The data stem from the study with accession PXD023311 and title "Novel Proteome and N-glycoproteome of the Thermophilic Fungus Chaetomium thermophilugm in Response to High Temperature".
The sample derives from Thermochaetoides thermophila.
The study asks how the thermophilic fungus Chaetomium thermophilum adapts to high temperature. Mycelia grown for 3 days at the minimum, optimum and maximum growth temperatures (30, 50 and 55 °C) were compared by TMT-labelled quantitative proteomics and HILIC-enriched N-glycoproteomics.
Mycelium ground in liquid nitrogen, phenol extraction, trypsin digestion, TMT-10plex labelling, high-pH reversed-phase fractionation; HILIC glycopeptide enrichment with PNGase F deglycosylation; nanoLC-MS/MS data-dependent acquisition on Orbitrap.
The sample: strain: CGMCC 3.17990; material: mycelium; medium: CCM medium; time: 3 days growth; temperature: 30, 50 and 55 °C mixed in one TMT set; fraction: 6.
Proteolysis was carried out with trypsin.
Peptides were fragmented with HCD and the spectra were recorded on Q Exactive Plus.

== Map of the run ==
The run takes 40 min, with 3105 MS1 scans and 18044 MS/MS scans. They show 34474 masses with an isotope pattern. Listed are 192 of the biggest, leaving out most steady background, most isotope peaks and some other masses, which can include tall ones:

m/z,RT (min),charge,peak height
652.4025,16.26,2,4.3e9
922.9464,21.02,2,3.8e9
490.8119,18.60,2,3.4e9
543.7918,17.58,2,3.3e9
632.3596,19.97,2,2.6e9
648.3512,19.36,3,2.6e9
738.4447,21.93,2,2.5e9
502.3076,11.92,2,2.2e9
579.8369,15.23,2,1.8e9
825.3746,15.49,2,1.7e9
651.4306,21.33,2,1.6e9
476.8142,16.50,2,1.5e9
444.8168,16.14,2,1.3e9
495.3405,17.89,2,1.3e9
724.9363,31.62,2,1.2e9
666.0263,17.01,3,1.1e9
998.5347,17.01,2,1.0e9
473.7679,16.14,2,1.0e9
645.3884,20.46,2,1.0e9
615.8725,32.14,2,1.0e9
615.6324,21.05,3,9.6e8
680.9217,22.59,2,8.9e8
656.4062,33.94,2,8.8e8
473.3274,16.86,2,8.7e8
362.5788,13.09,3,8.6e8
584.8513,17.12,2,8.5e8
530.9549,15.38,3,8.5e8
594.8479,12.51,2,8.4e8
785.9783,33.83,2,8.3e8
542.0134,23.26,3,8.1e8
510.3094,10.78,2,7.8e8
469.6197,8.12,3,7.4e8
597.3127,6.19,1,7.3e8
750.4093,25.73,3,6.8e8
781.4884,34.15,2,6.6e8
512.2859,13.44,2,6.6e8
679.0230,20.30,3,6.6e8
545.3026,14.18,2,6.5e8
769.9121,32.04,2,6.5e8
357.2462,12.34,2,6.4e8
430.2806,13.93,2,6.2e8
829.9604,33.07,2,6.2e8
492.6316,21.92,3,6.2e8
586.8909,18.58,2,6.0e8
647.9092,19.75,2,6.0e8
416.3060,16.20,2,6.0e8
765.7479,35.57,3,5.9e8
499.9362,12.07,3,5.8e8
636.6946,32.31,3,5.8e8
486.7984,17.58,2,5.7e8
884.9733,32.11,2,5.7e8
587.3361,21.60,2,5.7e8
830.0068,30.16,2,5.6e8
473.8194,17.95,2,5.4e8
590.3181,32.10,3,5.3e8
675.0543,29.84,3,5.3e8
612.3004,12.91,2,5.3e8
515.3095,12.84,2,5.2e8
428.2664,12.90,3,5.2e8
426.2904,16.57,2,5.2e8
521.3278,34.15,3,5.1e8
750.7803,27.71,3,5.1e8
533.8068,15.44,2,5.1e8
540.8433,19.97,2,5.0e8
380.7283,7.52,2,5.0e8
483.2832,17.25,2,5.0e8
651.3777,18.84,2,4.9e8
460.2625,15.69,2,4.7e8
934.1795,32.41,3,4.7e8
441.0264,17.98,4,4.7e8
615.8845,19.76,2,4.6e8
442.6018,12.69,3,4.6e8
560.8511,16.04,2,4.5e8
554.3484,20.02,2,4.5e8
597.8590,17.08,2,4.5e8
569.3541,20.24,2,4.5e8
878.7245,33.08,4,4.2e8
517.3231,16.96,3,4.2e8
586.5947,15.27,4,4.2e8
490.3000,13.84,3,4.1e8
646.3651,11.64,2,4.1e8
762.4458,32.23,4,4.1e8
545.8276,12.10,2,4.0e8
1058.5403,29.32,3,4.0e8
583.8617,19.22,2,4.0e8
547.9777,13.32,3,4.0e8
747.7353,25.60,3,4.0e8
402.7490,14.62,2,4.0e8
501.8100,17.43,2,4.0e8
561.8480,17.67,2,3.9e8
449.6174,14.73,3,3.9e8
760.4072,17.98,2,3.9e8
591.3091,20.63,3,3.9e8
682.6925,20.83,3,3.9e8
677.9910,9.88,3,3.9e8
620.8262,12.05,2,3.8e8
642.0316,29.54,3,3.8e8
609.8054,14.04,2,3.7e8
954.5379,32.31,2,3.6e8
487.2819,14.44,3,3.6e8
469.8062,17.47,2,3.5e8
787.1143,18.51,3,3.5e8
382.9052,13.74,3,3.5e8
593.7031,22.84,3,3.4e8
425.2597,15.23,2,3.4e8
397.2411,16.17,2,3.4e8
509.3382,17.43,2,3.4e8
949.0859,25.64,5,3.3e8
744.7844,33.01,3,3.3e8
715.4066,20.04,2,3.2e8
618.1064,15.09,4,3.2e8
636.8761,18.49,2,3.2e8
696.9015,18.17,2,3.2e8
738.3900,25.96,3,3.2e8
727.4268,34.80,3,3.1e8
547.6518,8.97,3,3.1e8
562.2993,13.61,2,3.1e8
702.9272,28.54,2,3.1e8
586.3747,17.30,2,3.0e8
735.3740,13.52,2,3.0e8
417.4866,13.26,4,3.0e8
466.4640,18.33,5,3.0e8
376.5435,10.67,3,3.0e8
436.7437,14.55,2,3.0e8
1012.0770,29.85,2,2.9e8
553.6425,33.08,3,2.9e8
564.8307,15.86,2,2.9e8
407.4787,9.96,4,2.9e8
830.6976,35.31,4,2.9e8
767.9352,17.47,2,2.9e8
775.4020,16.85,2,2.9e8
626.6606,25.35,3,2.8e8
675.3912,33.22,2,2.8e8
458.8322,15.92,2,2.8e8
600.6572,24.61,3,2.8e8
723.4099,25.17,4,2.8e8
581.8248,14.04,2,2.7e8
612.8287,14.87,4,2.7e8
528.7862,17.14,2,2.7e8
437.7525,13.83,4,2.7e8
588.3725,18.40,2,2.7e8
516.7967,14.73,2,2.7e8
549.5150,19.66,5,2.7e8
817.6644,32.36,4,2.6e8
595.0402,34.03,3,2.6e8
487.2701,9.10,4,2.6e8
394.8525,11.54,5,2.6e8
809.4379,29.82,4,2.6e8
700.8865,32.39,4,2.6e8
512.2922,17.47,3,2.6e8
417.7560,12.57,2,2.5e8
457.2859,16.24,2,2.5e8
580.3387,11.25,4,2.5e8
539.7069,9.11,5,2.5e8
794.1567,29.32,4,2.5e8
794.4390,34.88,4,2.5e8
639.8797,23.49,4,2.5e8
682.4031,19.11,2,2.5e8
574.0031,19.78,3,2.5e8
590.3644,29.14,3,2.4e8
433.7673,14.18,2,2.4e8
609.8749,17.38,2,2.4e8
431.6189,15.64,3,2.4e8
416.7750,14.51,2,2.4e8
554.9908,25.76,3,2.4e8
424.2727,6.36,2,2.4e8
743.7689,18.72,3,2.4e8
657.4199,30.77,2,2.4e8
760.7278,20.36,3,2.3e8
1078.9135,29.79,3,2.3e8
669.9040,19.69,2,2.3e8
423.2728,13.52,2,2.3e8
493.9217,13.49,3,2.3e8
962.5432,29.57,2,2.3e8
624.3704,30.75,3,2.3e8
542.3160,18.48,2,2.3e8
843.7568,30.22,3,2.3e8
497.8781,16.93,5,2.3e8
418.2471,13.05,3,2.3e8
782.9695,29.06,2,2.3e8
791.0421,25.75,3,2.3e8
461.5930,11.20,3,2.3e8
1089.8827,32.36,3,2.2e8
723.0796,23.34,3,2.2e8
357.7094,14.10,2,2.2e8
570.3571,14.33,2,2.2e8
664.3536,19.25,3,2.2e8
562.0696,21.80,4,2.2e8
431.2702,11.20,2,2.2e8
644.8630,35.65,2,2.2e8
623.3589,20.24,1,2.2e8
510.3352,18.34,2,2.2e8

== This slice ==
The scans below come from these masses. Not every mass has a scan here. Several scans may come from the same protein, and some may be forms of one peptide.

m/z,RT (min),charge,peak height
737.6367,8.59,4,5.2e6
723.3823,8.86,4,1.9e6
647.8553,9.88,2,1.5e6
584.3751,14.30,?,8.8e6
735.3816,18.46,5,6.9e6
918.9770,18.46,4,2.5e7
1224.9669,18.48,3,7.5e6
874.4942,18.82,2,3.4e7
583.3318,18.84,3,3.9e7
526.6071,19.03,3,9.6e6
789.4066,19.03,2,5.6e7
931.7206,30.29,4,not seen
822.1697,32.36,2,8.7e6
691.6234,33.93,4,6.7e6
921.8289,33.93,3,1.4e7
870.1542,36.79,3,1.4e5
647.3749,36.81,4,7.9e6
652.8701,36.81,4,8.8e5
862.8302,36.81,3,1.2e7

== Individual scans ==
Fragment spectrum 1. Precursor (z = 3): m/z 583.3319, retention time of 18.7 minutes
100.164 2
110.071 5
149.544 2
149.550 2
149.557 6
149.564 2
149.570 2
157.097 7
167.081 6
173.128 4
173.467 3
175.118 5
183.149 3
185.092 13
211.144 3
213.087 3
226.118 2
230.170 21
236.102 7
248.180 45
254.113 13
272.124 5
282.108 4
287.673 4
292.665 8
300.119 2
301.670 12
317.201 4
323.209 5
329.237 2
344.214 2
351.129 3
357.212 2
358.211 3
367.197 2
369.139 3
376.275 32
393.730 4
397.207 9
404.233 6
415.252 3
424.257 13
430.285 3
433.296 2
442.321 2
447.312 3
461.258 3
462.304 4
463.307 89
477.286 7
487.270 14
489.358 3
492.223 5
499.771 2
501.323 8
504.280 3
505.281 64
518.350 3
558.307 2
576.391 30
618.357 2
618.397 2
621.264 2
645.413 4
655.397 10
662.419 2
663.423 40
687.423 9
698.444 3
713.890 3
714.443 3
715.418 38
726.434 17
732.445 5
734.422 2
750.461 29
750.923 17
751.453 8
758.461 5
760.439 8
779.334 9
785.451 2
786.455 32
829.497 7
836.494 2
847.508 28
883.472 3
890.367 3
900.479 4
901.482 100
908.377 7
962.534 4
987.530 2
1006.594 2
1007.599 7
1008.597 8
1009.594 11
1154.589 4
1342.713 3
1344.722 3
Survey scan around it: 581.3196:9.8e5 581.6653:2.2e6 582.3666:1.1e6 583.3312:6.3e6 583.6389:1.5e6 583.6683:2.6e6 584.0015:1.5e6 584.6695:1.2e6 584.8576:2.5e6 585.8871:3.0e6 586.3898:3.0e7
Matched peaks: 901.482 -> b7, 463.307 -> y2, 505.281 -> b3, 663.423 -> y4, 715.418 -> b5, 376.275 -> y1, 786.455 -> b6, 576.391 -> y3, 750.461 -> y5, 847.508 -> y6, 230.170 -> intact tag, 487.270 -> b3-H2O, 424.257 -> y6²⁺, 185.092 -> int PS, 254.113 -> int PSS-H2O, 687.423 -> a5, 397.207 -> int PLAD, 157.097 -> int PS-CO, 477.286 -> a3, 829.497 -> y6-H2O, 404.233 -> b2, 167.081 -> int PS-H2O, 732.445 -> y5-H2O, 758.461 -> a6, 272.124 -> int PSS, 323.209 -> y4-H2O²⁺, 1154.589 -> b10-H2O, 317.201 -> b1, 645.413 -> y4-H2O, 282.108 -> int DPS-H2O, 962.534 -> y7, 213.087 -> int DP, 415.252 -> y6-H2O²⁺, 183.149 -> int PL-CO, 883.472 -> b7-H2O, 211.144 -> int PL, 300.119 -> int DPS
Match: (tmt)-SSTPLADPSSLSK(tmt)
How sure: high, 99%
Close rivals: -
From: Proteasome subunit alpha type (CTHT_0013890, G0S1K1, Chaetomium thermophilum)

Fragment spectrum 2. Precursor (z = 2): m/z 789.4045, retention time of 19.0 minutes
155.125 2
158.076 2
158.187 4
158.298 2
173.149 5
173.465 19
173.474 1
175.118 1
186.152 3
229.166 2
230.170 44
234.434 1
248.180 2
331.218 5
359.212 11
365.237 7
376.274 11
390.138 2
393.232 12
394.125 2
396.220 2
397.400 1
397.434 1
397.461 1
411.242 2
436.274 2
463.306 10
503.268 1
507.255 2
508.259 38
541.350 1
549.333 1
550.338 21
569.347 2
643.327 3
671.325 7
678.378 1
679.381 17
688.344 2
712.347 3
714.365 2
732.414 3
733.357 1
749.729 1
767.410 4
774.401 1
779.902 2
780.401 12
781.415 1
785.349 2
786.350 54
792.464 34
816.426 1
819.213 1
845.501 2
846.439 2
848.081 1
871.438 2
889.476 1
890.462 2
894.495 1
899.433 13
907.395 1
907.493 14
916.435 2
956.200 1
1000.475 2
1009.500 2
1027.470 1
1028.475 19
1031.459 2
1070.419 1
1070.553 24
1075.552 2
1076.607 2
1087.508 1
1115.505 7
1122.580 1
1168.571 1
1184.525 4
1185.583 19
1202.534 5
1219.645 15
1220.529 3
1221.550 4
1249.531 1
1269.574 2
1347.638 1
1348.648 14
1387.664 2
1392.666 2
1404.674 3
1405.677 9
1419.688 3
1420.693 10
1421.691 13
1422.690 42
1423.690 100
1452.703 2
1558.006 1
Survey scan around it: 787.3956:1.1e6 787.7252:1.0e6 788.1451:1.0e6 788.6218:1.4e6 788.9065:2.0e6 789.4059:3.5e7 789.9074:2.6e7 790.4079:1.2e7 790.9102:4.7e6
Matched peaks: 786.350 -> b4, 230.170 -> intact tag, 508.259 -> b2, 792.464 -> y5, 1070.553 -> y7, 550.338 -> y3, 1028.475 -> b6, 1185.583 -> y8, 679.381 -> y4, 907.493 -> y6, 899.433 -> b5, 780.401 -> precursor-H2O²⁺, 393.232 -> b1, 376.274 -> y1, 463.306 -> y2, 365.237 -> a1, 671.325 -> b3, 1115.505 -> b7, 1202.534 -> b8, 1184.525 -> b8-H2O, 643.327 -> a3, 871.438 -> a5, 1000.475 -> a6, 394.125 -> int DYD, 890.462 -> y6-NH3, 889.476 -> y6-H2O, 1087.508 -> a7
Match: (tmt)-YDYDIESSK(tmt)
How sure: high, 99%
Close rivals: -
From: Peptidase A1 domain-containing protein (CTHT_0021410, G0S3I8, Chaetomium thermophilum)
Likely co-fragmented peptide: (tmt)-EPLYLGNAGTASR (2+, m/z 789.43): 175.118 -> y1, 569.347 -> b3, 732.414 -> b4, 733.357 -> y8, 846.439 -> y9, 1009.500 -> y10, 1122.580 -> y11, 1219.645 -> y12

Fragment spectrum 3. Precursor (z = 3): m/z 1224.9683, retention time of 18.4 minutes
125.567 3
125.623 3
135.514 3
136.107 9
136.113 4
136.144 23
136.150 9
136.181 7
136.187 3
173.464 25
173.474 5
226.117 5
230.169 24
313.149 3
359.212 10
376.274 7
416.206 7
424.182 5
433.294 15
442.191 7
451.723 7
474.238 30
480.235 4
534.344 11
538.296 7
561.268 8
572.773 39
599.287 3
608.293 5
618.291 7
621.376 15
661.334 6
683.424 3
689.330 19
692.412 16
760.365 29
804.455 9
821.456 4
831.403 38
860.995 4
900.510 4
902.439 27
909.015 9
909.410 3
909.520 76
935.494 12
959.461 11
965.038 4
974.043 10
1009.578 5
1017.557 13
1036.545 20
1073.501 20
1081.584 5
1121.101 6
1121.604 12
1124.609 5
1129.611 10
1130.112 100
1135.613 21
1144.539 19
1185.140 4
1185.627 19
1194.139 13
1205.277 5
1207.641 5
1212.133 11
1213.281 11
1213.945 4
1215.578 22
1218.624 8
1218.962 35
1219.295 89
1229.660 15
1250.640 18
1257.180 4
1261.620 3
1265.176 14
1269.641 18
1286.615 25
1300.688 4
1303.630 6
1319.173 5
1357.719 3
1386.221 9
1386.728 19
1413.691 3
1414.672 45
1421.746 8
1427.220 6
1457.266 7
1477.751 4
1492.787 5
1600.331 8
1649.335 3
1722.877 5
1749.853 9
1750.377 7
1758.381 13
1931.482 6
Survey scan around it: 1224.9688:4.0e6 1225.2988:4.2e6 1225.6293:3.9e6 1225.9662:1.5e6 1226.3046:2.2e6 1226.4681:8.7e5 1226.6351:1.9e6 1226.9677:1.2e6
Matched peaks: 1130.112 -> y17²⁺, 1219.295 -> precursor-NH3³⁺, 909.520 -> y13²⁺, 1414.672 -> b14, 831.403 -> b7, 1218.962 -> precursor-H2O³⁺, 474.238 -> b2, 760.365 -> b6, 902.439 -> b8, 1286.615 -> b13, 230.169 -> intact tag, 1215.578 -> b12, 1135.613 -> y9, 1073.501 -> b10, 1036.545 -> y8, 1185.627 -> y18-NH3²⁺, 1144.539 -> b11, 689.330 -> b5, 1386.728 -> y23²⁺+i, 1250.640 -> y10, 1269.641 -> b22²⁺, 692.412 -> y5, 1229.660 -> y19²⁺, 621.376 -> y4, 433.294 -> y2, 1265.176 -> y20²⁺, 1017.557 -> y15²⁺, 1194.139 -> y18²⁺, 935.494 -> y7, 1121.604 -> y17-NH3²⁺, 534.344 -> y3, 959.461 -> b9, 1212.133 -> b21²⁺, 359.212 -> b1, 974.043 -> y14²⁺, 1386.221 -> y23²⁺, 804.455 -> y11²⁺, 1600.331 -> y29²⁺, 561.268 -> b3, 1421.746 -> y24²⁺, 618.291 -> b4, 1457.266 -> y25²⁺, 376.274 -> y1, 442.191 -> int PQSE, 1121.101 -> y17-H2O²⁺, 661.334 -> a5, 1319.173 -> b23²⁺, 1492.787 -> y26²⁺, 226.117 -> int QP, 1081.584 -> y16²⁺, 860.995 -> y12²⁺, 821.456 -> y6, 965.038 -> y14-H2O²⁺, 1185.140 -> y18-H2O²⁺, 900.510 -> y13-H2O²⁺, 1300.688 -> y21²⁺, 313.149 -> int PQS, 1357.719 -> y22²⁺, 683.424 -> int PLK(tmt)D
Match: (tmt)-EDSGAAAAGNAAAQPQSEPLK(tmt)DVTNEASTGK(tmt)
How sure: high, 99%
Close rivals: -
From: RRM domain-containing protein (CTHT_0034440, G0S6C7, Chaetomium thermophilum)

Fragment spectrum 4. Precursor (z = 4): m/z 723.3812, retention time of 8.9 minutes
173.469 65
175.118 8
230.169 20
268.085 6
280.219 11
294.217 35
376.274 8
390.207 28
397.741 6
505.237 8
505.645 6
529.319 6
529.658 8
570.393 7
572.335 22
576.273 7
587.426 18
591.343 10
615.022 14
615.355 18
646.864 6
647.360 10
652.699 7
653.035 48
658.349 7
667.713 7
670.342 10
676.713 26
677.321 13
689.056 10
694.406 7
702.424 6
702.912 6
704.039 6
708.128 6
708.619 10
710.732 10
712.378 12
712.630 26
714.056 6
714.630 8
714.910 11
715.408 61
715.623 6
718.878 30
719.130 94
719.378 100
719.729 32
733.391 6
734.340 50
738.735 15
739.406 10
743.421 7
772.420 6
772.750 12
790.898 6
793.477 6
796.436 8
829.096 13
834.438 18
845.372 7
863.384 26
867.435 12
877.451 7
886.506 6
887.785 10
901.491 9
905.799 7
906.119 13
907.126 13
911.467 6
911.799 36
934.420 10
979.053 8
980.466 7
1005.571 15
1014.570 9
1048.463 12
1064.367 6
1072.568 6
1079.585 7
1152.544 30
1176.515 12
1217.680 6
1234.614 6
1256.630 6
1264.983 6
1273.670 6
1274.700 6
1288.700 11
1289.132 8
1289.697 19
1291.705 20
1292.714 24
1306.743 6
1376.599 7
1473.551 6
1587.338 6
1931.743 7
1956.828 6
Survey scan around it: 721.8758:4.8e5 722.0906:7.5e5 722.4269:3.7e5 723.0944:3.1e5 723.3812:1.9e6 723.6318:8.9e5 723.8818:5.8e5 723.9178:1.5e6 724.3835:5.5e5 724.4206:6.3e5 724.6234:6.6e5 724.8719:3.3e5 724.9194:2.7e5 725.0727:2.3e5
Matched peaks: 719.378 -> precursor-NH3⁴⁺+i, 719.130 -> precursor-NH3⁴⁺, 734.340 -> y7, 653.035 -> b12³⁺, 294.217 -> b1²⁺, 719.729 -> b14³⁺, 718.878 -> precursor-H2O⁴⁺, 1152.544 -> y20²⁺, 390.207 -> y3, 863.384 -> y8, 676.713 -> b13³⁺, 572.335 -> b9³⁺, 230.169 -> intact tag, 834.438 -> b18³⁺, 615.355 -> b11³⁺+i, 587.426 -> b1, 1005.571 -> b13-H2O²⁺, 738.735 -> b15³⁺, 615.022 -> b11³⁺, 677.321 -> y6, 772.750 -> b16³⁺+i, 1048.463 -> y10, 1176.515 -> y12, 867.435 -> y15²⁺, 591.343 -> b10³⁺, 934.420 -> y9, 1014.570 -> b13²⁺, 505.237 -> y4, 979.053 -> b12²⁺, 175.118 -> y1, 529.658 -> b8³⁺+i, 576.273 -> y5, 1376.599 -> y14, 845.372 -> y8-H2O, 980.466 -> y17-NH3²⁺, 772.420 -> b16³⁺, 886.506 -> b10²⁺, 505.645 -> b7³⁺, 793.477 -> b8²⁺, 529.319 -> b8³⁺
Match: (tmt)-K(tmt)PETNEK(tmt)AEGANAEGTADNTR
How sure: high, 99%
Close rivals: -
From: RRM domain-containing protein (CTHT_0034440, G0S6C7, Chaetomium thermophilum)

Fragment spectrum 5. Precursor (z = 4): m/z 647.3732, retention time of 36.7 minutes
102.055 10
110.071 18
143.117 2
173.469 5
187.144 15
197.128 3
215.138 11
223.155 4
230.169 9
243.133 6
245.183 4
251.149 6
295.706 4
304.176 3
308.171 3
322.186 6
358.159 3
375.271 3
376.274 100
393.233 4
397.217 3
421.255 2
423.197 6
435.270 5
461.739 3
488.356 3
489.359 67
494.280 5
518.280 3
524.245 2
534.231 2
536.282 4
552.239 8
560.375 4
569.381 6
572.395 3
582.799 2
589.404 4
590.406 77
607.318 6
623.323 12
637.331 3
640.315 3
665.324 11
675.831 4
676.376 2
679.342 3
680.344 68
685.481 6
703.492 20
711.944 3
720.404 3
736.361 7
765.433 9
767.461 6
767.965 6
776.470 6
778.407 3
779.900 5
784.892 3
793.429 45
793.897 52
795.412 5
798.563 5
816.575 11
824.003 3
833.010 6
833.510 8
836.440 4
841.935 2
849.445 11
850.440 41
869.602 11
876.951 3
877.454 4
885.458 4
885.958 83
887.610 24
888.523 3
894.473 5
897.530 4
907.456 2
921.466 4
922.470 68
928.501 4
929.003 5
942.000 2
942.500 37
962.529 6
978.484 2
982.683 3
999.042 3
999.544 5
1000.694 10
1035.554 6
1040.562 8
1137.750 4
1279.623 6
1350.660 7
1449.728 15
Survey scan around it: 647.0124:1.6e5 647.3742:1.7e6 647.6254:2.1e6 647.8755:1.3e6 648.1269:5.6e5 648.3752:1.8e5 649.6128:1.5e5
Matched peaks: 376.274 -> y1, 885.958 -> b14²⁺, 590.406 -> y3, 922.470 -> b6, 680.344 -> b4, 489.359 -> y2, 793.897 -> b12²⁺, 793.429 -> b5, 850.440 -> b13²⁺, 942.500 -> b15²⁺, 887.610 -> y6, 703.492 -> y4, 110.071 -> immonium H, 1449.728 -> b11, 187.144 -> int LT-CO, 623.323 -> b3, 816.575 -> y5, 215.138 -> int LT, 869.602 -> y6-H2O, 102.055 -> immonium E, 1000.694 -> y7, 230.169 -> intact tag, 765.433 -> a5, 1040.562 -> b17-H2O²⁺, 833.510 -> y13²⁺+i, 1350.660 -> b10, 1035.554 -> b7, 423.197 -> int DAVH, 569.381 -> y8²⁺, 776.470 -> y12²⁺, 767.965 -> y12-H2O²⁺+i, 243.133 -> int LE, 833.010 -> y13²⁺, 322.186 -> int HIA, 685.481 -> y4-H2O, 251.149 -> int HI, 767.461 -> y12-H2O²⁺, 1279.623 -> b9, 999.544 -> b16²⁺+i, 435.270 -> int HIAL, 894.473 -> a6, 494.280 -> b2, 798.563 -> y5-H2O, 877.454 -> b14-H2O²⁺+i, 223.155 -> int HI-CO, 245.183 -> y2²⁺, 393.233 -> b1, 560.375 -> y8-H2O²⁺, 897.530 -> y14²⁺, 295.706 -> y3²⁺, 1137.750 -> y8, 358.159 -> int LED, 824.003 -> y13-H2O²⁺, 197.128 -> int LT-H2O, 888.523 -> y14-H2O²⁺, 876.951 -> b14-H2O²⁺, 982.683 -> y7-H2O, 999.042 -> b16²⁺, 711.944 -> y11²⁺, 784.892 -> b12-H2O²⁺, 572.395 -> y3-H2O, 308.171 -> int AVH, 421.255 -> int AVHI
Match: (tmt)-YTEGLELEDAVHIALLTLK(tmt)
How sure: high, 99%
Close rivals: -
From: Proteasome subunit alpha type (CTHT_0013890, G0S1K1, Chaetomium thermophilum)

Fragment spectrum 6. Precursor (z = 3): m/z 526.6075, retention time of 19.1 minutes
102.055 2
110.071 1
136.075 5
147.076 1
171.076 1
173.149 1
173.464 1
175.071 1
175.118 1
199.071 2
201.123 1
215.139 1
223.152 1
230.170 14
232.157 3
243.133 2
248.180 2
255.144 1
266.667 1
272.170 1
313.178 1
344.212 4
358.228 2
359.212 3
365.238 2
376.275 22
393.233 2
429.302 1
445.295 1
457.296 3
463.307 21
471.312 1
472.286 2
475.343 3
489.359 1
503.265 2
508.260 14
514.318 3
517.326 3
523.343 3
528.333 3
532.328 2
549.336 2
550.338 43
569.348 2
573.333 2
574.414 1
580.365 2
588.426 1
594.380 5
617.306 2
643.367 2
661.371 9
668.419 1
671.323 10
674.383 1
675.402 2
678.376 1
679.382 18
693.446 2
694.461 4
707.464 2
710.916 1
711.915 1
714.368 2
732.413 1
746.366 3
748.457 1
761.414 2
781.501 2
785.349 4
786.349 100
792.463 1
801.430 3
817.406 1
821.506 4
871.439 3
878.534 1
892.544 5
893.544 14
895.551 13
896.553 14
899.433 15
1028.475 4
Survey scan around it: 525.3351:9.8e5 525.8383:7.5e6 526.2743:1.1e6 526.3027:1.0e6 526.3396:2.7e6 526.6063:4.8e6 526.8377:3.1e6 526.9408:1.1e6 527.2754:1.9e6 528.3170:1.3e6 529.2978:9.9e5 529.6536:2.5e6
Same neutral mass as scan 2, in a different charge state and at about the same time. The peaks in common include scan 2's b4, b5, b6, y1, y2, y3, y4 and y5.
Matched peaks: 786.349 -> b4, 550.338 -> y3, 376.275 -> y1, 463.307 -> y2, 679.382 -> y4, 899.433 -> b5, 230.170 -> intact tag, 508.260 -> b2, 671.323 -> b3, 661.371 -> y4-H2O, 136.075 -> immonium Y, 1028.475 -> b6, 871.439 -> a5, 232.157 -> y2²⁺, 102.055 -> immonium E, 393.233 -> b1, 532.328 -> y3-H2O, 243.133 -> int IE, 365.238 -> a1, 445.295 -> y2-H2O, 223.152 -> y2-H2O²⁺, 147.076 -> int SS-CO, 215.139 -> int IE-CO, 792.463 -> y5, 175.071 -> int SS, 266.667 -> y3-H2O²⁺
Match: (tmt)-YDYDIESSK(tmt)
How sure: high, 99%
Close rivals: -
From: Peptidase A1 domain-containing protein (CTHT_0021410, G0S3I8, Chaetomium thermophilum)

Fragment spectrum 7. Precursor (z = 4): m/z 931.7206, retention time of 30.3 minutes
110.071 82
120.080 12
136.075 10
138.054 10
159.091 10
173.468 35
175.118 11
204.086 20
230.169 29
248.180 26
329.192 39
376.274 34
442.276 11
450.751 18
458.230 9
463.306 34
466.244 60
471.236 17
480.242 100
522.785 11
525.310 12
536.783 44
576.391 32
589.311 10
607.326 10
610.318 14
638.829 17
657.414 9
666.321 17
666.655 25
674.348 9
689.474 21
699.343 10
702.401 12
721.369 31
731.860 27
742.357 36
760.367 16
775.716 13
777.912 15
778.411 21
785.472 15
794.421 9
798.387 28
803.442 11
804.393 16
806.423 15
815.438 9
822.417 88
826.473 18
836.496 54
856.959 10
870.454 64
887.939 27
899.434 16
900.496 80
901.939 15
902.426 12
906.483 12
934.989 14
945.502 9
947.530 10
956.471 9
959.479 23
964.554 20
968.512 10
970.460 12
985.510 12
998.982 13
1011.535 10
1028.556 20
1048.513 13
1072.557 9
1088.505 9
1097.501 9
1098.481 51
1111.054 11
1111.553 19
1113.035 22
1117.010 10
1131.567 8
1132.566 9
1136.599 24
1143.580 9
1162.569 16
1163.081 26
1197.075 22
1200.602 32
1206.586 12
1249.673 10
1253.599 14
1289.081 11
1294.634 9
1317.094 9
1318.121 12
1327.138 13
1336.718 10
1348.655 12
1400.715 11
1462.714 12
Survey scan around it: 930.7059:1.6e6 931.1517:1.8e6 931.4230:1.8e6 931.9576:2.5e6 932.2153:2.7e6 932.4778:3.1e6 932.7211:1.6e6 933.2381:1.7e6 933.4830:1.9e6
Matched peaks: 480.242 -> b6²⁺, 822.417 -> b5, 110.071 -> immonium H, 900.496 -> y8, 836.496 -> y8-CH4SO, 536.783 -> b7²⁺, 329.192 -> y3, 742.357 -> b18³⁺, 1200.602 -> y11, 721.369 -> b4, 230.169 -> intact tag, 731.860 -> b11²⁺, 666.655 -> b16³⁺+i, 1136.599 -> y11-CH4SO, 959.479 -> b6, 1113.035 -> b18²⁺, 1197.075 -> b20-H2O²⁺, 1028.556 -> y9, 964.554 -> y9-CH4SO, 450.751 -> y8²⁺, 638.829 -> b9²⁺, 666.321 -> b16³⁺, 471.236 -> b6-H2O²⁺, 804.393 -> b20³⁺, 760.367 -> b12²⁺, 899.434 -> b23³⁺, 1162.569 -> b19²⁺, 901.939 -> b14²⁺, 610.318 -> b8²⁺, 1048.513 -> b17²⁺, 998.982 -> b16²⁺, 1462.714 -> b11, 1348.655 -> b23²⁺, 1318.121 -> y25-NH3²⁺, 702.401 -> y6, 525.310 -> y5-CH4SO, 970.460 -> b15²⁺, 120.080 -> immonium F, 175.118 -> y1, 442.276 -> y4, 1400.715 -> y13, 803.442 -> y7, 699.343 -> b17³⁺, 589.311 -> y5, 159.091 -> immonium W, 1011.535 -> y9-NH3, 607.326 -> b3, 1336.718 -> y13-CH4SO, 1143.580 -> y10, 674.348 -> b10²⁺, 1132.566 -> b29³⁺, 1072.557 -> b7, 794.421 -> a5, 1131.567 -> y21²⁺
Match: (tmt)-FTENTHIFGADGPWHGVEVSIGDQPTLM(ox)IPGR
How sure: fairly high, 90%
Close rivals: -
From: Peptidase A1 domain-containing protein (CTHT_0021410, G0S3I8, Chaetomium thermophilum)

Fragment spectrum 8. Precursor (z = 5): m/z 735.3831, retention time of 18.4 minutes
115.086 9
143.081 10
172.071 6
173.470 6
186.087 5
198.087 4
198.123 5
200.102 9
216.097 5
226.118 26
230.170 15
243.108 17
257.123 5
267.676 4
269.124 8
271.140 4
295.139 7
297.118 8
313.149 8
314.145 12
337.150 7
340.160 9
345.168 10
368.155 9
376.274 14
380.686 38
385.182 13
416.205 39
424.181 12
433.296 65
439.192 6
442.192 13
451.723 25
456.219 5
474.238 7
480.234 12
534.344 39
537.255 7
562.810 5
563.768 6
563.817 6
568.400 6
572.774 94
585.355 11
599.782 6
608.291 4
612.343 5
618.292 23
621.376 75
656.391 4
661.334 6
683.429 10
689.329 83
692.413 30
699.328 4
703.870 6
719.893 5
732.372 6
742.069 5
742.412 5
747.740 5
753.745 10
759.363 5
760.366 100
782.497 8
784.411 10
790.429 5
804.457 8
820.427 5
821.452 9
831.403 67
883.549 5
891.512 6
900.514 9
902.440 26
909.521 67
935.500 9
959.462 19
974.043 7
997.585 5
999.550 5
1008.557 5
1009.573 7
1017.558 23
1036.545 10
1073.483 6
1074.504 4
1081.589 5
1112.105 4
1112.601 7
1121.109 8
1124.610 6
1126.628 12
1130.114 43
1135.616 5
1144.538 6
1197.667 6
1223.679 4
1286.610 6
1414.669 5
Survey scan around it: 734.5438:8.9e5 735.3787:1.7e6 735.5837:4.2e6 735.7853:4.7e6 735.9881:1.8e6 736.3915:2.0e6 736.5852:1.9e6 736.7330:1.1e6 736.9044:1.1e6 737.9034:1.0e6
The same neutral mass as scan 3, in a different charge state and at about the same time. The peaks in common include that scan's y8, y9, y11²⁺, y13²⁺, y14²⁺, y15²⁺, y16²⁺ and y17²⁺.
Matched peaks: 760.366 -> b6, 689.329 -> b5, 621.376 -> y4, 909.521 -> y13²⁺, 831.403 -> b7, 433.296 -> y2, 1130.114 -> y17²⁺, 534.344 -> y3, 692.413 -> y5, 902.440 -> b8, 226.118 -> int QP, 1017.558 -> y15²⁺, 618.292 -> b4, 959.462 -> b9, 243.108 -> int AGN, 230.170 -> intact tag, 376.274 -> y1, 442.192 -> int PQSE, 314.145 -> int AAGN, 143.081 -> int AA, 753.745 -> y17³⁺, 683.429 -> int PLK(tmt)D, 1036.545 -> y8, 115.086 -> int AA-CO, 935.500 -> y7, 900.514 -> y13-H2O²⁺, 200.102 -> int AQ, 821.452 -> y6, 1121.109 -> y17-H2O²⁺, 313.149 -> int PQS, 782.497 -> int PLK(tmt)DV, 804.457 -> y11²⁺, 295.139 -> int PQS-H2O, 474.238 -> b2, 974.043 -> y14²⁺, 661.334 -> a5, 172.071 -> int GN, 732.372 -> a6, 568.400 -> int PLK(tmt), 1286.610 -> b13, 1144.538 -> b11, 1414.669 -> b14, 216.097 -> int QS, 1008.557 -> y15-H2O²⁺, 186.087 -> int NA, 883.549 -> int PLK(tmt)DVT, 1081.589 -> y16²⁺, 198.123 -> int QP-CO, 257.123 -> int NAA, 1135.616 -> y9, 198.087 -> int QS-H2O, 267.676 -> y3²⁺, 271.140 -> int AAQ
Match: (tmt)-EDSGAAAAGNAAAQPQSEPLK(tmt)DVTNEASTGK(tmt)
How sure: high, 99%
Close rivals: -
From: RRM domain-containing protein (CTHT_0034440, G0S6C7, Chaetomium thermophilum)

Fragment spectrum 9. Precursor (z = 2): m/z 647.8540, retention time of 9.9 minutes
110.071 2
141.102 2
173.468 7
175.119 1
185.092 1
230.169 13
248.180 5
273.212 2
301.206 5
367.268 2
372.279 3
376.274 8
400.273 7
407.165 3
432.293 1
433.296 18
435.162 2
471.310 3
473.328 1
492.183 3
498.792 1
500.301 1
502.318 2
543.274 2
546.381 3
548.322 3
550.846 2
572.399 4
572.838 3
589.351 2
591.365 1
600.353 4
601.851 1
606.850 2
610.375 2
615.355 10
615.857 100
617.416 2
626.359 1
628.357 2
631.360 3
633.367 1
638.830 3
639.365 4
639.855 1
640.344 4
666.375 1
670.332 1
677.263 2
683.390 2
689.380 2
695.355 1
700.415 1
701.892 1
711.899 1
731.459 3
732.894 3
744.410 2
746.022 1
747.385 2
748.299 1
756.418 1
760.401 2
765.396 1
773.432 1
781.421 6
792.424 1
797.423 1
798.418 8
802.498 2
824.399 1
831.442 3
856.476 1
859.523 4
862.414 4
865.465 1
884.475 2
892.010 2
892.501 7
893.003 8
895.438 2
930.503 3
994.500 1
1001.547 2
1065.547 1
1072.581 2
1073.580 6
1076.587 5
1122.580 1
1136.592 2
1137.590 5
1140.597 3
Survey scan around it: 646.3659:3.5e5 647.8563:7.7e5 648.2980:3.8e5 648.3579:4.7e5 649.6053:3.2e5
Matched peaks: 615.857 -> precursor-CH4SO²⁺, 433.296 -> y2, 230.169 -> intact tag, 376.274 -> y1, 798.418 -> b6-CH4SO, 400.273 -> b2, 301.206 -> b1, 600.353 -> b4, 862.414 -> b6, 831.442 -> y6-CH4SO, 548.322 -> y3, 372.279 -> a2, 471.310 -> b3, 930.503 -> y7-CH4SO, 631.360 -> y4-CH4SO, 895.438 -> y6, 273.212 -> a1, 760.401 -> y5-CH4SO, 683.390 -> b5-CH4SO, 747.385 -> b5, 695.355 -> y4, 824.399 -> y5, 994.500 -> y7
Match: (tmt)-AVAEM(ox)N(deam)GK(tmt)
How sure: high, 99%
Close rivals: -
From: RRM domain-containing protein (CTHT_0034440, G0S6C7, Chaetomium thermophilum)

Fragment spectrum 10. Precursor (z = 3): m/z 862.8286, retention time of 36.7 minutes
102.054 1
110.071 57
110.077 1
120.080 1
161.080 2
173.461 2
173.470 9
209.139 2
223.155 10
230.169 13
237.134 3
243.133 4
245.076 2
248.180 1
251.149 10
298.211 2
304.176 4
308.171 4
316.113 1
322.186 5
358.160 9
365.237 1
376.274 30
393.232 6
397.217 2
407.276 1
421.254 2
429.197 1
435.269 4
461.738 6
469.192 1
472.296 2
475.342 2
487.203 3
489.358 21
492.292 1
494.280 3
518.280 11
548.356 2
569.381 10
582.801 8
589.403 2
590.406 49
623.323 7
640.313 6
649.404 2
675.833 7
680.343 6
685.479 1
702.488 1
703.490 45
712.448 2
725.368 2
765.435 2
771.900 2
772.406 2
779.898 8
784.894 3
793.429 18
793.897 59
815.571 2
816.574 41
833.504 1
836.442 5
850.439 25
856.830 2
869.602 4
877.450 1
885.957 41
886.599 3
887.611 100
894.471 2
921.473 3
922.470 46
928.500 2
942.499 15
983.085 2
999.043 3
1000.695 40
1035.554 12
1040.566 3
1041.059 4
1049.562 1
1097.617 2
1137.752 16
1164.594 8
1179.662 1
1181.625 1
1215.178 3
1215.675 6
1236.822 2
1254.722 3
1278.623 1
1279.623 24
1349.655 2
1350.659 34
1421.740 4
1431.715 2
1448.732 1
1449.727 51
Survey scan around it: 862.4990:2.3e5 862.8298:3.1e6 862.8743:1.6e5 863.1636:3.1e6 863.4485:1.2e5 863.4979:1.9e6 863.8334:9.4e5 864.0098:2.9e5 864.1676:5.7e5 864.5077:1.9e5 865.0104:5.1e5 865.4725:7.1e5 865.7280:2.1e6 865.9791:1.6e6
The same neutral mass as scan 5, at another charge and at about the same time. Shared peaks include that scan's y2, y3, y4, y5, y6, y7, y8 and y8²⁺.
Matched peaks: 887.611 -> y6, 793.897 -> b12²⁺, 110.071 -> immonium H, 1449.727 -> b11, 590.406 -> y3, 922.470 -> b6, 703.490 -> y4, 816.574 -> y5, 885.957 -> b14²⁺, 1000.695 -> y7, 1350.659 -> b10, 376.274 -> y1, 850.439 -> b13²⁺, 1279.623 -> b9, 489.358 -> y2, 793.429 -> b5, 1137.752 -> y8, 942.499 -> b15²⁺, 230.169 -> intact tag, 1035.554 -> b7, 223.155 -> int HI-CO, 251.149 -> int HI, 569.381 -> y8²⁺, 358.160 -> int LED, 1164.594 -> b8, 623.323 -> b3, 680.343 -> b4, 393.232 -> b1, 322.186 -> int HIA, 1041.059 -> b17-H2O²⁺+i, 1421.740 -> a11, 435.269 -> int HIAL, 869.602 -> y6-H2O, 243.133 -> int LE, 308.171 -> int AVH, 494.280 -> b2, 999.043 -> b16²⁺, 487.203 -> int ELED, 784.894 -> b12-H2O²⁺, 1040.566 -> b17-H2O²⁺, 237.134 -> int VH, 856.830 -> precursor-H2O³⁺, 245.076 -> int ED, 765.435 -> a5, 1431.715 -> b11-H2O, 894.471 -> a6, 1236.822 -> y9, 421.254 -> int AVHI, 298.211 -> int IAL, 209.139 -> int VH-CO, 429.197 -> int EGLE, 365.237 -> a1, 1049.562 -> b17²⁺, 102.054 -> immonium E, 685.479 -> y4-H2O, 316.113 -> int EDA
Match: (tmt)-YTEGLELEDAVHIALLTLK(tmt)
How sure: high, 99%
Close rivals: -
From: Proteasome subunit alpha type (CTHT_0013890, G0S1K1, Chaetomium thermophilum)

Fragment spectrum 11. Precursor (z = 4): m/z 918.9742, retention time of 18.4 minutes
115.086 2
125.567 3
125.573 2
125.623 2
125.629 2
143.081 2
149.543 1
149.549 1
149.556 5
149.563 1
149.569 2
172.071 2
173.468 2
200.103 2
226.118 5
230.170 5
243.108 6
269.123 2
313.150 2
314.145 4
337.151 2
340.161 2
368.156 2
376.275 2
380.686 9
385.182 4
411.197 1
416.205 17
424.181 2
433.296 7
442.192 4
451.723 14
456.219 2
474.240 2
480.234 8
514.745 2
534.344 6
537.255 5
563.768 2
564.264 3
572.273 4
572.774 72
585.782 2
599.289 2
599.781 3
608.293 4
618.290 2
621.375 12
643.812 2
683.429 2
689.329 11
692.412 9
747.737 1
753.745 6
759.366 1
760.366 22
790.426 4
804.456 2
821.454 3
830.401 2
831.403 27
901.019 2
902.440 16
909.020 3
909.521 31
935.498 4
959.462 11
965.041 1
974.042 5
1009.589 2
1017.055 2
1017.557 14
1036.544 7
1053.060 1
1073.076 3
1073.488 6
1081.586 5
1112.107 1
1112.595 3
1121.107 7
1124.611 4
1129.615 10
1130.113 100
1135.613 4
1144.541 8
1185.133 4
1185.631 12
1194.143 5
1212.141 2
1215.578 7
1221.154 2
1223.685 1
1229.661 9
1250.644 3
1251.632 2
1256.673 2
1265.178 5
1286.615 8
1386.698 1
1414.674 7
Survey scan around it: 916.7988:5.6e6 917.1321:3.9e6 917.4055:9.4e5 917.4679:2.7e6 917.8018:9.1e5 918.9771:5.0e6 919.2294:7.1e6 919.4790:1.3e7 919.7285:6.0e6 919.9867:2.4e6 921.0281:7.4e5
The same neutral mass as scan 8, in a different charge state and at about the same time. Recurring here: scan 8's y9, y11²⁺, y13²⁺, y14²⁺, y15²⁺, y16²⁺, y17²⁺ and y17³⁺.
Matched peaks: 1130.113 -> y17²⁺, 909.521 -> y13²⁺, 831.403 -> b7, 760.366 -> b6, 902.440 -> b8, 1017.557 -> y15²⁺, 1185.631 -> y18-NH3²⁺, 621.375 -> y4, 689.329 -> b5, 959.462 -> b9, 1229.661 -> y19²⁺, 692.412 -> y5, 1144.541 -> b11, 1286.615 -> b13, 1414.674 -> b14, 433.296 -> y2, 1215.578 -> b12, 1036.544 -> y8, 1121.107 -> y17-H2O²⁺, 753.745 -> y17³⁺, 243.108 -> int AGN, 534.344 -> y3, 1081.586 -> y16²⁺, 226.118 -> int QP, 1265.178 -> y20²⁺, 1194.143 -> y18²⁺, 974.042 -> y14²⁺, 230.170 -> intact tag, 314.145 -> int AAGN, 1135.613 -> y9, 935.498 -> y7, 442.192 -> int PQSE, 1185.133 -> y18-H2O²⁺, 821.454 -> y6, 1250.644 -> y10, 1073.076 -> y16-NH3²⁺, 1212.141 -> b21²⁺, 804.456 -> y11²⁺, 313.150 -> int PQS, 474.240 -> b2, 376.275 -> y1, 143.081 -> int AA, 683.429 -> int PLK(tmt)D, 200.103 -> int AQ, 1221.154 -> y19-NH3²⁺, 1256.673 -> y20-NH3²⁺, 618.290 -> b4, 115.086 -> int AA-CO, 172.071 -> int GN, 965.041 -> y14-H2O²⁺
Match: (tmt)-EDSGAAAAGNAAAQPQSEPLK(tmt)DVTNEASTGK(tmt)
How sure: high, 99%
Close rivals: -
From: RRM domain-containing protein (CTHT_0034440, G0S6C7, Chaetomium thermophilum)

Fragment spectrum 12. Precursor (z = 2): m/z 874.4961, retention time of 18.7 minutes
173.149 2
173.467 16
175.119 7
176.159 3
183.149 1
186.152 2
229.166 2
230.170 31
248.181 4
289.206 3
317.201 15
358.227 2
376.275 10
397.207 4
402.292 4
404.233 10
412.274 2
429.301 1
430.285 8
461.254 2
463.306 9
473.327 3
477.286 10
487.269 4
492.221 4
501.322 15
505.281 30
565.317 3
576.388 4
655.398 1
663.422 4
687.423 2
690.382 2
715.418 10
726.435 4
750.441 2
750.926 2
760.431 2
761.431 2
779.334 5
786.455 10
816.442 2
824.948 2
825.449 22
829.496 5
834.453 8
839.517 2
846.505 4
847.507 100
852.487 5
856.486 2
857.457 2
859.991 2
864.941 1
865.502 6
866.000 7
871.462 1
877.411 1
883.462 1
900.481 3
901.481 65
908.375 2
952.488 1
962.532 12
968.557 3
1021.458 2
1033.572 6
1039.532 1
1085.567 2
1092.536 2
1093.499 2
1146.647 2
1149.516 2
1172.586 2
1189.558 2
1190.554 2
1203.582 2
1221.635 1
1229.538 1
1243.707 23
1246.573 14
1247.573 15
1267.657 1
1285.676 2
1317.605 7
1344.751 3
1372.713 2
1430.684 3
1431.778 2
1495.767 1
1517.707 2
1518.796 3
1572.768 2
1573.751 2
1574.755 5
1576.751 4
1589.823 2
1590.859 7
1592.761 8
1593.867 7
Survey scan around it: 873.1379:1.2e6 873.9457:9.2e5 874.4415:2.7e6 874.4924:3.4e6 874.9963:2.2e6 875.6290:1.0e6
Same neutral mass as scan 1, in a different charge state and at about the same time. Recurring here: scan 1's b6, b7, y1, y2, y3, y4, y6 and y7.
Matched peaks: 847.507 -> y6, 901.481 -> b7, 230.170 -> intact tag, 505.281 -> b3, 1243.707 -> y10, 317.201 -> b1, 962.532 -> y7, 376.275 -> y1, 715.418 -> b5, 786.455 -> b6, 404.233 -> b2, 477.286 -> a3, 463.306 -> y2, 1033.572 -> y8, 829.496 -> y6-H2O, 663.422 -> y4, 487.269 -> b3-H2O, 397.207 -> int PLAD, 576.388 -> y3, 1344.751 -> y11, 289.206 -> a1, 565.317 -> y9-NH3²⁺, 687.423 -> a5, 1431.778 -> y12, 1285.676 -> b11, 1172.586 -> b10, 1372.713 -> b12, 1085.567 -> b9, 1146.647 -> y9, 883.462 -> b7-H2O
Match: (tmt)-SSTPLADPSSLSK(tmt)
How sure: high, 99%
Close rivals: -
From: Proteasome subunit alpha type (CTHT_0013890, G0S1K1, Chaetomium thermophilum)

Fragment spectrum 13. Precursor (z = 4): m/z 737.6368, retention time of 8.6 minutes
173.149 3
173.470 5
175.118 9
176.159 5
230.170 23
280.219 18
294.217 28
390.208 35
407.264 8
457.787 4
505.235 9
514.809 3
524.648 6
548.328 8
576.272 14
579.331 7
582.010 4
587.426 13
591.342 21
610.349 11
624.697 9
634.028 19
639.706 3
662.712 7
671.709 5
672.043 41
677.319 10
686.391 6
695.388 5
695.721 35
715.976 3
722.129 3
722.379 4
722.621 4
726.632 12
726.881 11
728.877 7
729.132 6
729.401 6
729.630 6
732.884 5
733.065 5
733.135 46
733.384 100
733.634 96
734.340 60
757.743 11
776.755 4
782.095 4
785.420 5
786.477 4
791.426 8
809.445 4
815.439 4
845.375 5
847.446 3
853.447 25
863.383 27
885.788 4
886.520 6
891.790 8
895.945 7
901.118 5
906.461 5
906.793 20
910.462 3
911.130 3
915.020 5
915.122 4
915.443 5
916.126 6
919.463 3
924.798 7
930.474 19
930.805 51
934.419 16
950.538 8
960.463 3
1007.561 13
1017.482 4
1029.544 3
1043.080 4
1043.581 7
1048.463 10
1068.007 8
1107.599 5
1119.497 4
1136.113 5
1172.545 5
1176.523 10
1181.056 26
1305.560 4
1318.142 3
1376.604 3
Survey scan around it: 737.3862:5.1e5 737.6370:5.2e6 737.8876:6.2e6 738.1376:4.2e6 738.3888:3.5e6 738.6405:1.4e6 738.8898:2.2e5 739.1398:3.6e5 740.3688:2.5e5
Relative to scan 4, the neutral mass is about 57.02 Da heavier. Shared peaks include scan 4's y5, y6, y7, y8, y9, y10, y12 and y14. Shifted by that mass, divided by the ion's charge: that scan's b7³⁺ to 524.648, b8³⁺ to 548.328, b9³⁺ to 591.342, b10²⁺ to 915.020, b10³⁺ to 610.349.
Matched peaks: 733.384 -> precursor-NH3⁴⁺, 733.634 -> precursor-NH3⁴⁺+i, 734.340 -> y7, 733.135 -> precursor-H2O⁴⁺, 672.043 -> b12³⁺, 695.721 -> b13³⁺, 390.208 -> y3, 294.217 -> b1²⁺, 863.383 -> y8, 1181.056 -> y20²⁺, 853.447 -> b18³⁺, 230.170 -> intact tag, 591.342 -> b9³⁺, 634.028 -> b11³⁺, 934.419 -> y9, 576.272 -> y5, 1007.561 -> b12²⁺, 587.426 -> b1, 610.349 -> b10³⁺, 757.743 -> b15³⁺, 677.319 -> y6, 1176.523 -> y12, 1048.463 -> y10, 505.235 -> y4, 175.118 -> y1, 791.426 -> b16³⁺, 548.328 -> b8³⁺, 1068.007 -> y18²⁺, 950.538 -> b11²⁺, 407.264 -> b3²⁺, 1043.581 -> b13²⁺+i, 524.648 -> b7³⁺, 1107.599 -> b14²⁺, 845.375 -> y8-H2O, 1172.545 -> y20-NH3²⁺, 1136.113 -> b15²⁺, 915.020 -> b10²⁺, 1043.080 -> b13²⁺, 1017.482 -> y17²⁺, 457.787 -> b4²⁺, 1305.560 -> y13, 786.477 -> b7²⁺, 1119.497 -> y11, 514.809 -> b5²⁺, 1376.604 -> y14, 960.463 -> y16²⁺
Match: (tmt)-K(tmt)PETNE(cam)K(tmt)AEGANAEGTADNTR
How sure: low, 60%
Close rivals: (tmt)-K(tmt)PETNEK(tmt)AE(cam)GANAEGTADNTR - very low, 25%
The doubt is over which residue is modified.
From: RRM domain-containing protein (CTHT_0034440, G0S6C7, Chaetomium thermophilum)

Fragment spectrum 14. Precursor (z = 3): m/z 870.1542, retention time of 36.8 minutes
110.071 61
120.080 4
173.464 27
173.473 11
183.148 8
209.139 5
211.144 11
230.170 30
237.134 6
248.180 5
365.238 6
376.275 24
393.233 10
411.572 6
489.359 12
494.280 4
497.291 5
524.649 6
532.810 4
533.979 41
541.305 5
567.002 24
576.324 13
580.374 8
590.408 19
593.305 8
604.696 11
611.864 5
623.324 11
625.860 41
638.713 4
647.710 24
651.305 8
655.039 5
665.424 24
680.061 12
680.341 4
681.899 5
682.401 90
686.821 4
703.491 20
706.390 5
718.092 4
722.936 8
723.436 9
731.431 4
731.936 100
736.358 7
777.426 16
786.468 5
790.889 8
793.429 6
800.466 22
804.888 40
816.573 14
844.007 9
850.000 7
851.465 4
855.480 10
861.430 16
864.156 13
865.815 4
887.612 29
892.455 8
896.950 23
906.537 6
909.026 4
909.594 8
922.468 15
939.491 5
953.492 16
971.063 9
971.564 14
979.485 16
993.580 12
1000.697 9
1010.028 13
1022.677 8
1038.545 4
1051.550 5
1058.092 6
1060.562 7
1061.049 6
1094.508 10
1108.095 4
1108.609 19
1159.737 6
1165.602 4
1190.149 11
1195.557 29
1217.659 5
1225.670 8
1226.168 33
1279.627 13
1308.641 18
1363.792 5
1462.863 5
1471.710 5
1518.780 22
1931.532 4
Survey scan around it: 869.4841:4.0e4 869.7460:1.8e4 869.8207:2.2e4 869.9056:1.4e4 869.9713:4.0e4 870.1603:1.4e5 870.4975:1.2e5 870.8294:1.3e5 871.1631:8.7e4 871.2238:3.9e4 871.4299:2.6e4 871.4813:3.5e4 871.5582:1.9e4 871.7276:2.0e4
Matched peaks: -
Match: no reliable match

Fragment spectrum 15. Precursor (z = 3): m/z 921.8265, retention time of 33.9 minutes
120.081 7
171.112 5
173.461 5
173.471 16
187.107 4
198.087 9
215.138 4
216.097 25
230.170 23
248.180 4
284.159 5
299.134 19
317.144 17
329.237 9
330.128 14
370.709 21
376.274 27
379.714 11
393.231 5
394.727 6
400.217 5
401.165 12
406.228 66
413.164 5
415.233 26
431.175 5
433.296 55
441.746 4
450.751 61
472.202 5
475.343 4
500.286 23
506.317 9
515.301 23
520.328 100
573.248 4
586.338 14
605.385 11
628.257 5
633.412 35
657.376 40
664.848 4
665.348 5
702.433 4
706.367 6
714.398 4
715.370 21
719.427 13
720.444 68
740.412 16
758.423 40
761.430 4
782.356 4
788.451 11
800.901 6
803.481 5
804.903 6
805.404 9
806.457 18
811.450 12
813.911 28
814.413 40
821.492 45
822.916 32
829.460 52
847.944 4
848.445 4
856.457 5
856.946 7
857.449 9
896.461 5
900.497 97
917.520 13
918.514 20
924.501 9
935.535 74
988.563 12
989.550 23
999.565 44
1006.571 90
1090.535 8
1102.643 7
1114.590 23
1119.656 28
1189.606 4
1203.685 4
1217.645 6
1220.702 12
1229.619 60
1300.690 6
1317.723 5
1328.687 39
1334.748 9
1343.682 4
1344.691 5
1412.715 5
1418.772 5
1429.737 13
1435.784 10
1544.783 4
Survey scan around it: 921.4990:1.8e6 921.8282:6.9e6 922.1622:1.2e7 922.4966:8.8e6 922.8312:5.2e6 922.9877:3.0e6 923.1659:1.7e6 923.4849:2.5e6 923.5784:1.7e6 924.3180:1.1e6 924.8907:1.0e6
Matched peaks: 520.328 -> y3, 900.497 -> b8, 1006.571 -> y8, 935.535 -> y7, 720.444 -> y5, 1229.619 -> b11, 433.296 -> y2, 829.460 -> b7, 821.492 -> y6, 999.565 -> b9, 657.376 -> b5, 758.423 -> b6, 1328.687 -> b12, 633.412 -> y4, 1119.656 -> y9, 376.274 -> y1, 216.097 -> int TN, 230.170 -> intact tag, 515.301 -> b3, 1114.590 -> b10, 989.550 -> y8-NH3, 918.514 -> y7-NH3, 299.134 -> int TNT-H2O, 317.144 -> int TNT, 740.412 -> b6-H2O, 586.338 -> b4, 330.128 -> int VN(deam)D, 917.520 -> y7-H2O, 1429.737 -> b13, 811.450 -> b7-H2O, 1220.702 -> y10, 401.165 -> int AVN(deam)D, 988.563 -> y8-H2O, 1435.784 -> y12, 1334.748 -> y11, 329.237 -> b1, 198.087 -> int TN-H2O, 1300.690 -> a12, 1418.772 -> y12-NH3, 431.175 -> int N(deam)DVT, 171.112 -> int AV, 1317.723 -> y11-NH3, 803.481 -> y6-H2O, 400.217 -> int NTLA, 1412.715 -> b13-NH3, 1203.685 -> y10-NH3, 702.433 -> y5-H2O, 215.138 -> int TL
Match: (tmt)-VADAATAAVN(deam)DVTNTLANTSISGK(tmt)
How sure: high, 99%
Close rivals: -
From: RRM domain-containing protein (CTHT_0034440, G0S6C7, Chaetomium thermophilum)

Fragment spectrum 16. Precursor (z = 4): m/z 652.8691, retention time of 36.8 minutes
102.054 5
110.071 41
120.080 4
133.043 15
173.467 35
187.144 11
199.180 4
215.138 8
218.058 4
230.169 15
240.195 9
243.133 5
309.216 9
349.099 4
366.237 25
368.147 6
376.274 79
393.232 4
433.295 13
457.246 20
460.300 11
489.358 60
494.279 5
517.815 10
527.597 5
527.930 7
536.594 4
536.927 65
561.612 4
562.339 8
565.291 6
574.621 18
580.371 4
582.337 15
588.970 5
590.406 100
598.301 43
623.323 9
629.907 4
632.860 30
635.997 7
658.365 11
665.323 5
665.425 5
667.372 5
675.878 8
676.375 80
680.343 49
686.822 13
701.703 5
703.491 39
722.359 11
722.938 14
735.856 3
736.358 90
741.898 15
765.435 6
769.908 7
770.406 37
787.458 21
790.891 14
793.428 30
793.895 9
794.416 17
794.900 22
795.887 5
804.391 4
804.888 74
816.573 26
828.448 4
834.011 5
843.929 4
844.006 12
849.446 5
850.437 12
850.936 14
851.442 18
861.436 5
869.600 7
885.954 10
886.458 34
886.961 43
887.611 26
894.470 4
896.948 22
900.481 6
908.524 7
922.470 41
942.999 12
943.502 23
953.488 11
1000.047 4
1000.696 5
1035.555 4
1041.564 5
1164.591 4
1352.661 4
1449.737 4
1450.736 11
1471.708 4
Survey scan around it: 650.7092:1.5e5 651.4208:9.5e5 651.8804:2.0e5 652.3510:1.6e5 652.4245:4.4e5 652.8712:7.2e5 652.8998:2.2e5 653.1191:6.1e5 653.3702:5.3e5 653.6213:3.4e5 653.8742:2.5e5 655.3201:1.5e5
Matched peaks: -
Match: unidentified

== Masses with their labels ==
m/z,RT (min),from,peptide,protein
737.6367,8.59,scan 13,(tmt)-K(tmt)PETNE(cam)K(tmt)AEGANAEGTADNTR (site uncertain),RRM domain-containing protein (G0S6C7)
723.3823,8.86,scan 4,(tmt)-K(tmt)PETNEK(tmt)AEGANAEGTADNTR,RRM domain-containing protein (G0S6C7)
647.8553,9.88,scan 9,(tmt)-AVAEM(ox)N(deam)GK(tmt),RRM domain-containing protein (G0S6C7)
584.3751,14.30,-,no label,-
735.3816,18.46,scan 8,(tmt)-EDSGAAAAGNAAAQPQSEPLK(tmt)DVTNEASTGK(tmt),RRM domain-containing protein (G0S6C7)
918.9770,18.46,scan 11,(tmt)-EDSGAAAAGNAAAQPQSEPLK(tmt)DVTNEASTGK(tmt),RRM domain-containing protein (G0S6C7)
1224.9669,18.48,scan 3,(tmt)-EDSGAAAAGNAAAQPQSEPLK(tmt)DVTNEASTGK(tmt),RRM domain-containing protein (G0S6C7)
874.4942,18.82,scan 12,(tmt)-SSTPLADPSSLSK(tmt),Proteasome subunit alpha type (G0S1K1)
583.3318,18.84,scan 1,(tmt)-SSTPLADPSSLSK(tmt),Proteasome subunit alpha type (G0S1K1)
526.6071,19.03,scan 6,(tmt)-YDYDIESSK(tmt),Peptidase A1 domain-containing protein (G0S3I8)
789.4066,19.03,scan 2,(tmt)-YDYDIESSK(tmt),Peptidase A1 domain-containing protein (G0S3I8)
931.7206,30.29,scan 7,(tmt)-FTENTHIFGADGPWHGVEVSIGDQPTLM(ox)IPGR,Peptidase A1 domain-containing protein (G0S3I8)
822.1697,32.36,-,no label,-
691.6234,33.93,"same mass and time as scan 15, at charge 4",(tmt)-VADAATAAVN(deam)DVTNTLANTSISGK(tmt),RRM domain-containing protein (G0S6C7)
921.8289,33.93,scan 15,(tmt)-VADAATAAVN(deam)DVTNTLANTSISGK(tmt),RRM domain-containing protein (G0S6C7)
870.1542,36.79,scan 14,no label,-
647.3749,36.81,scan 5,(tmt)-YTEGLELEDAVHIALLTLK(tmt),Proteasome subunit alpha type (G0S1K1)
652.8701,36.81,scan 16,no label,-
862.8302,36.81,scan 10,(tmt)-YTEGLELEDAVHIALLTLK(tmt),Proteasome subunit alpha type (G0S1K1)

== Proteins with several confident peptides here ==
- Scans 1, 5, 10 and 12: 2 peptides of Proteasome subunit alpha type (CTHT_0013890, G0S1K1, Chaetomium thermophilum). These scans cover residues 51-63 and 212-230 of its 283 residues.
- Scans 2, 6 and 7: 2 peptides of Peptidase A1 domain-containing protein (CTHT_0021410, G0S3I8, Chaetomium thermophilum). These scans cover residues 28-59 and 437-445 of its 529 residues.
- Scans 3, 4, 8, 9, 11, 13 and 15: 4 peptides of RRM domain-containing protein (CTHT_0034440, G0S6C7, Chaetomium thermophilum). These scans cover residues 8-31, 130-150, 183-213 and 311-318 of its 369 residues.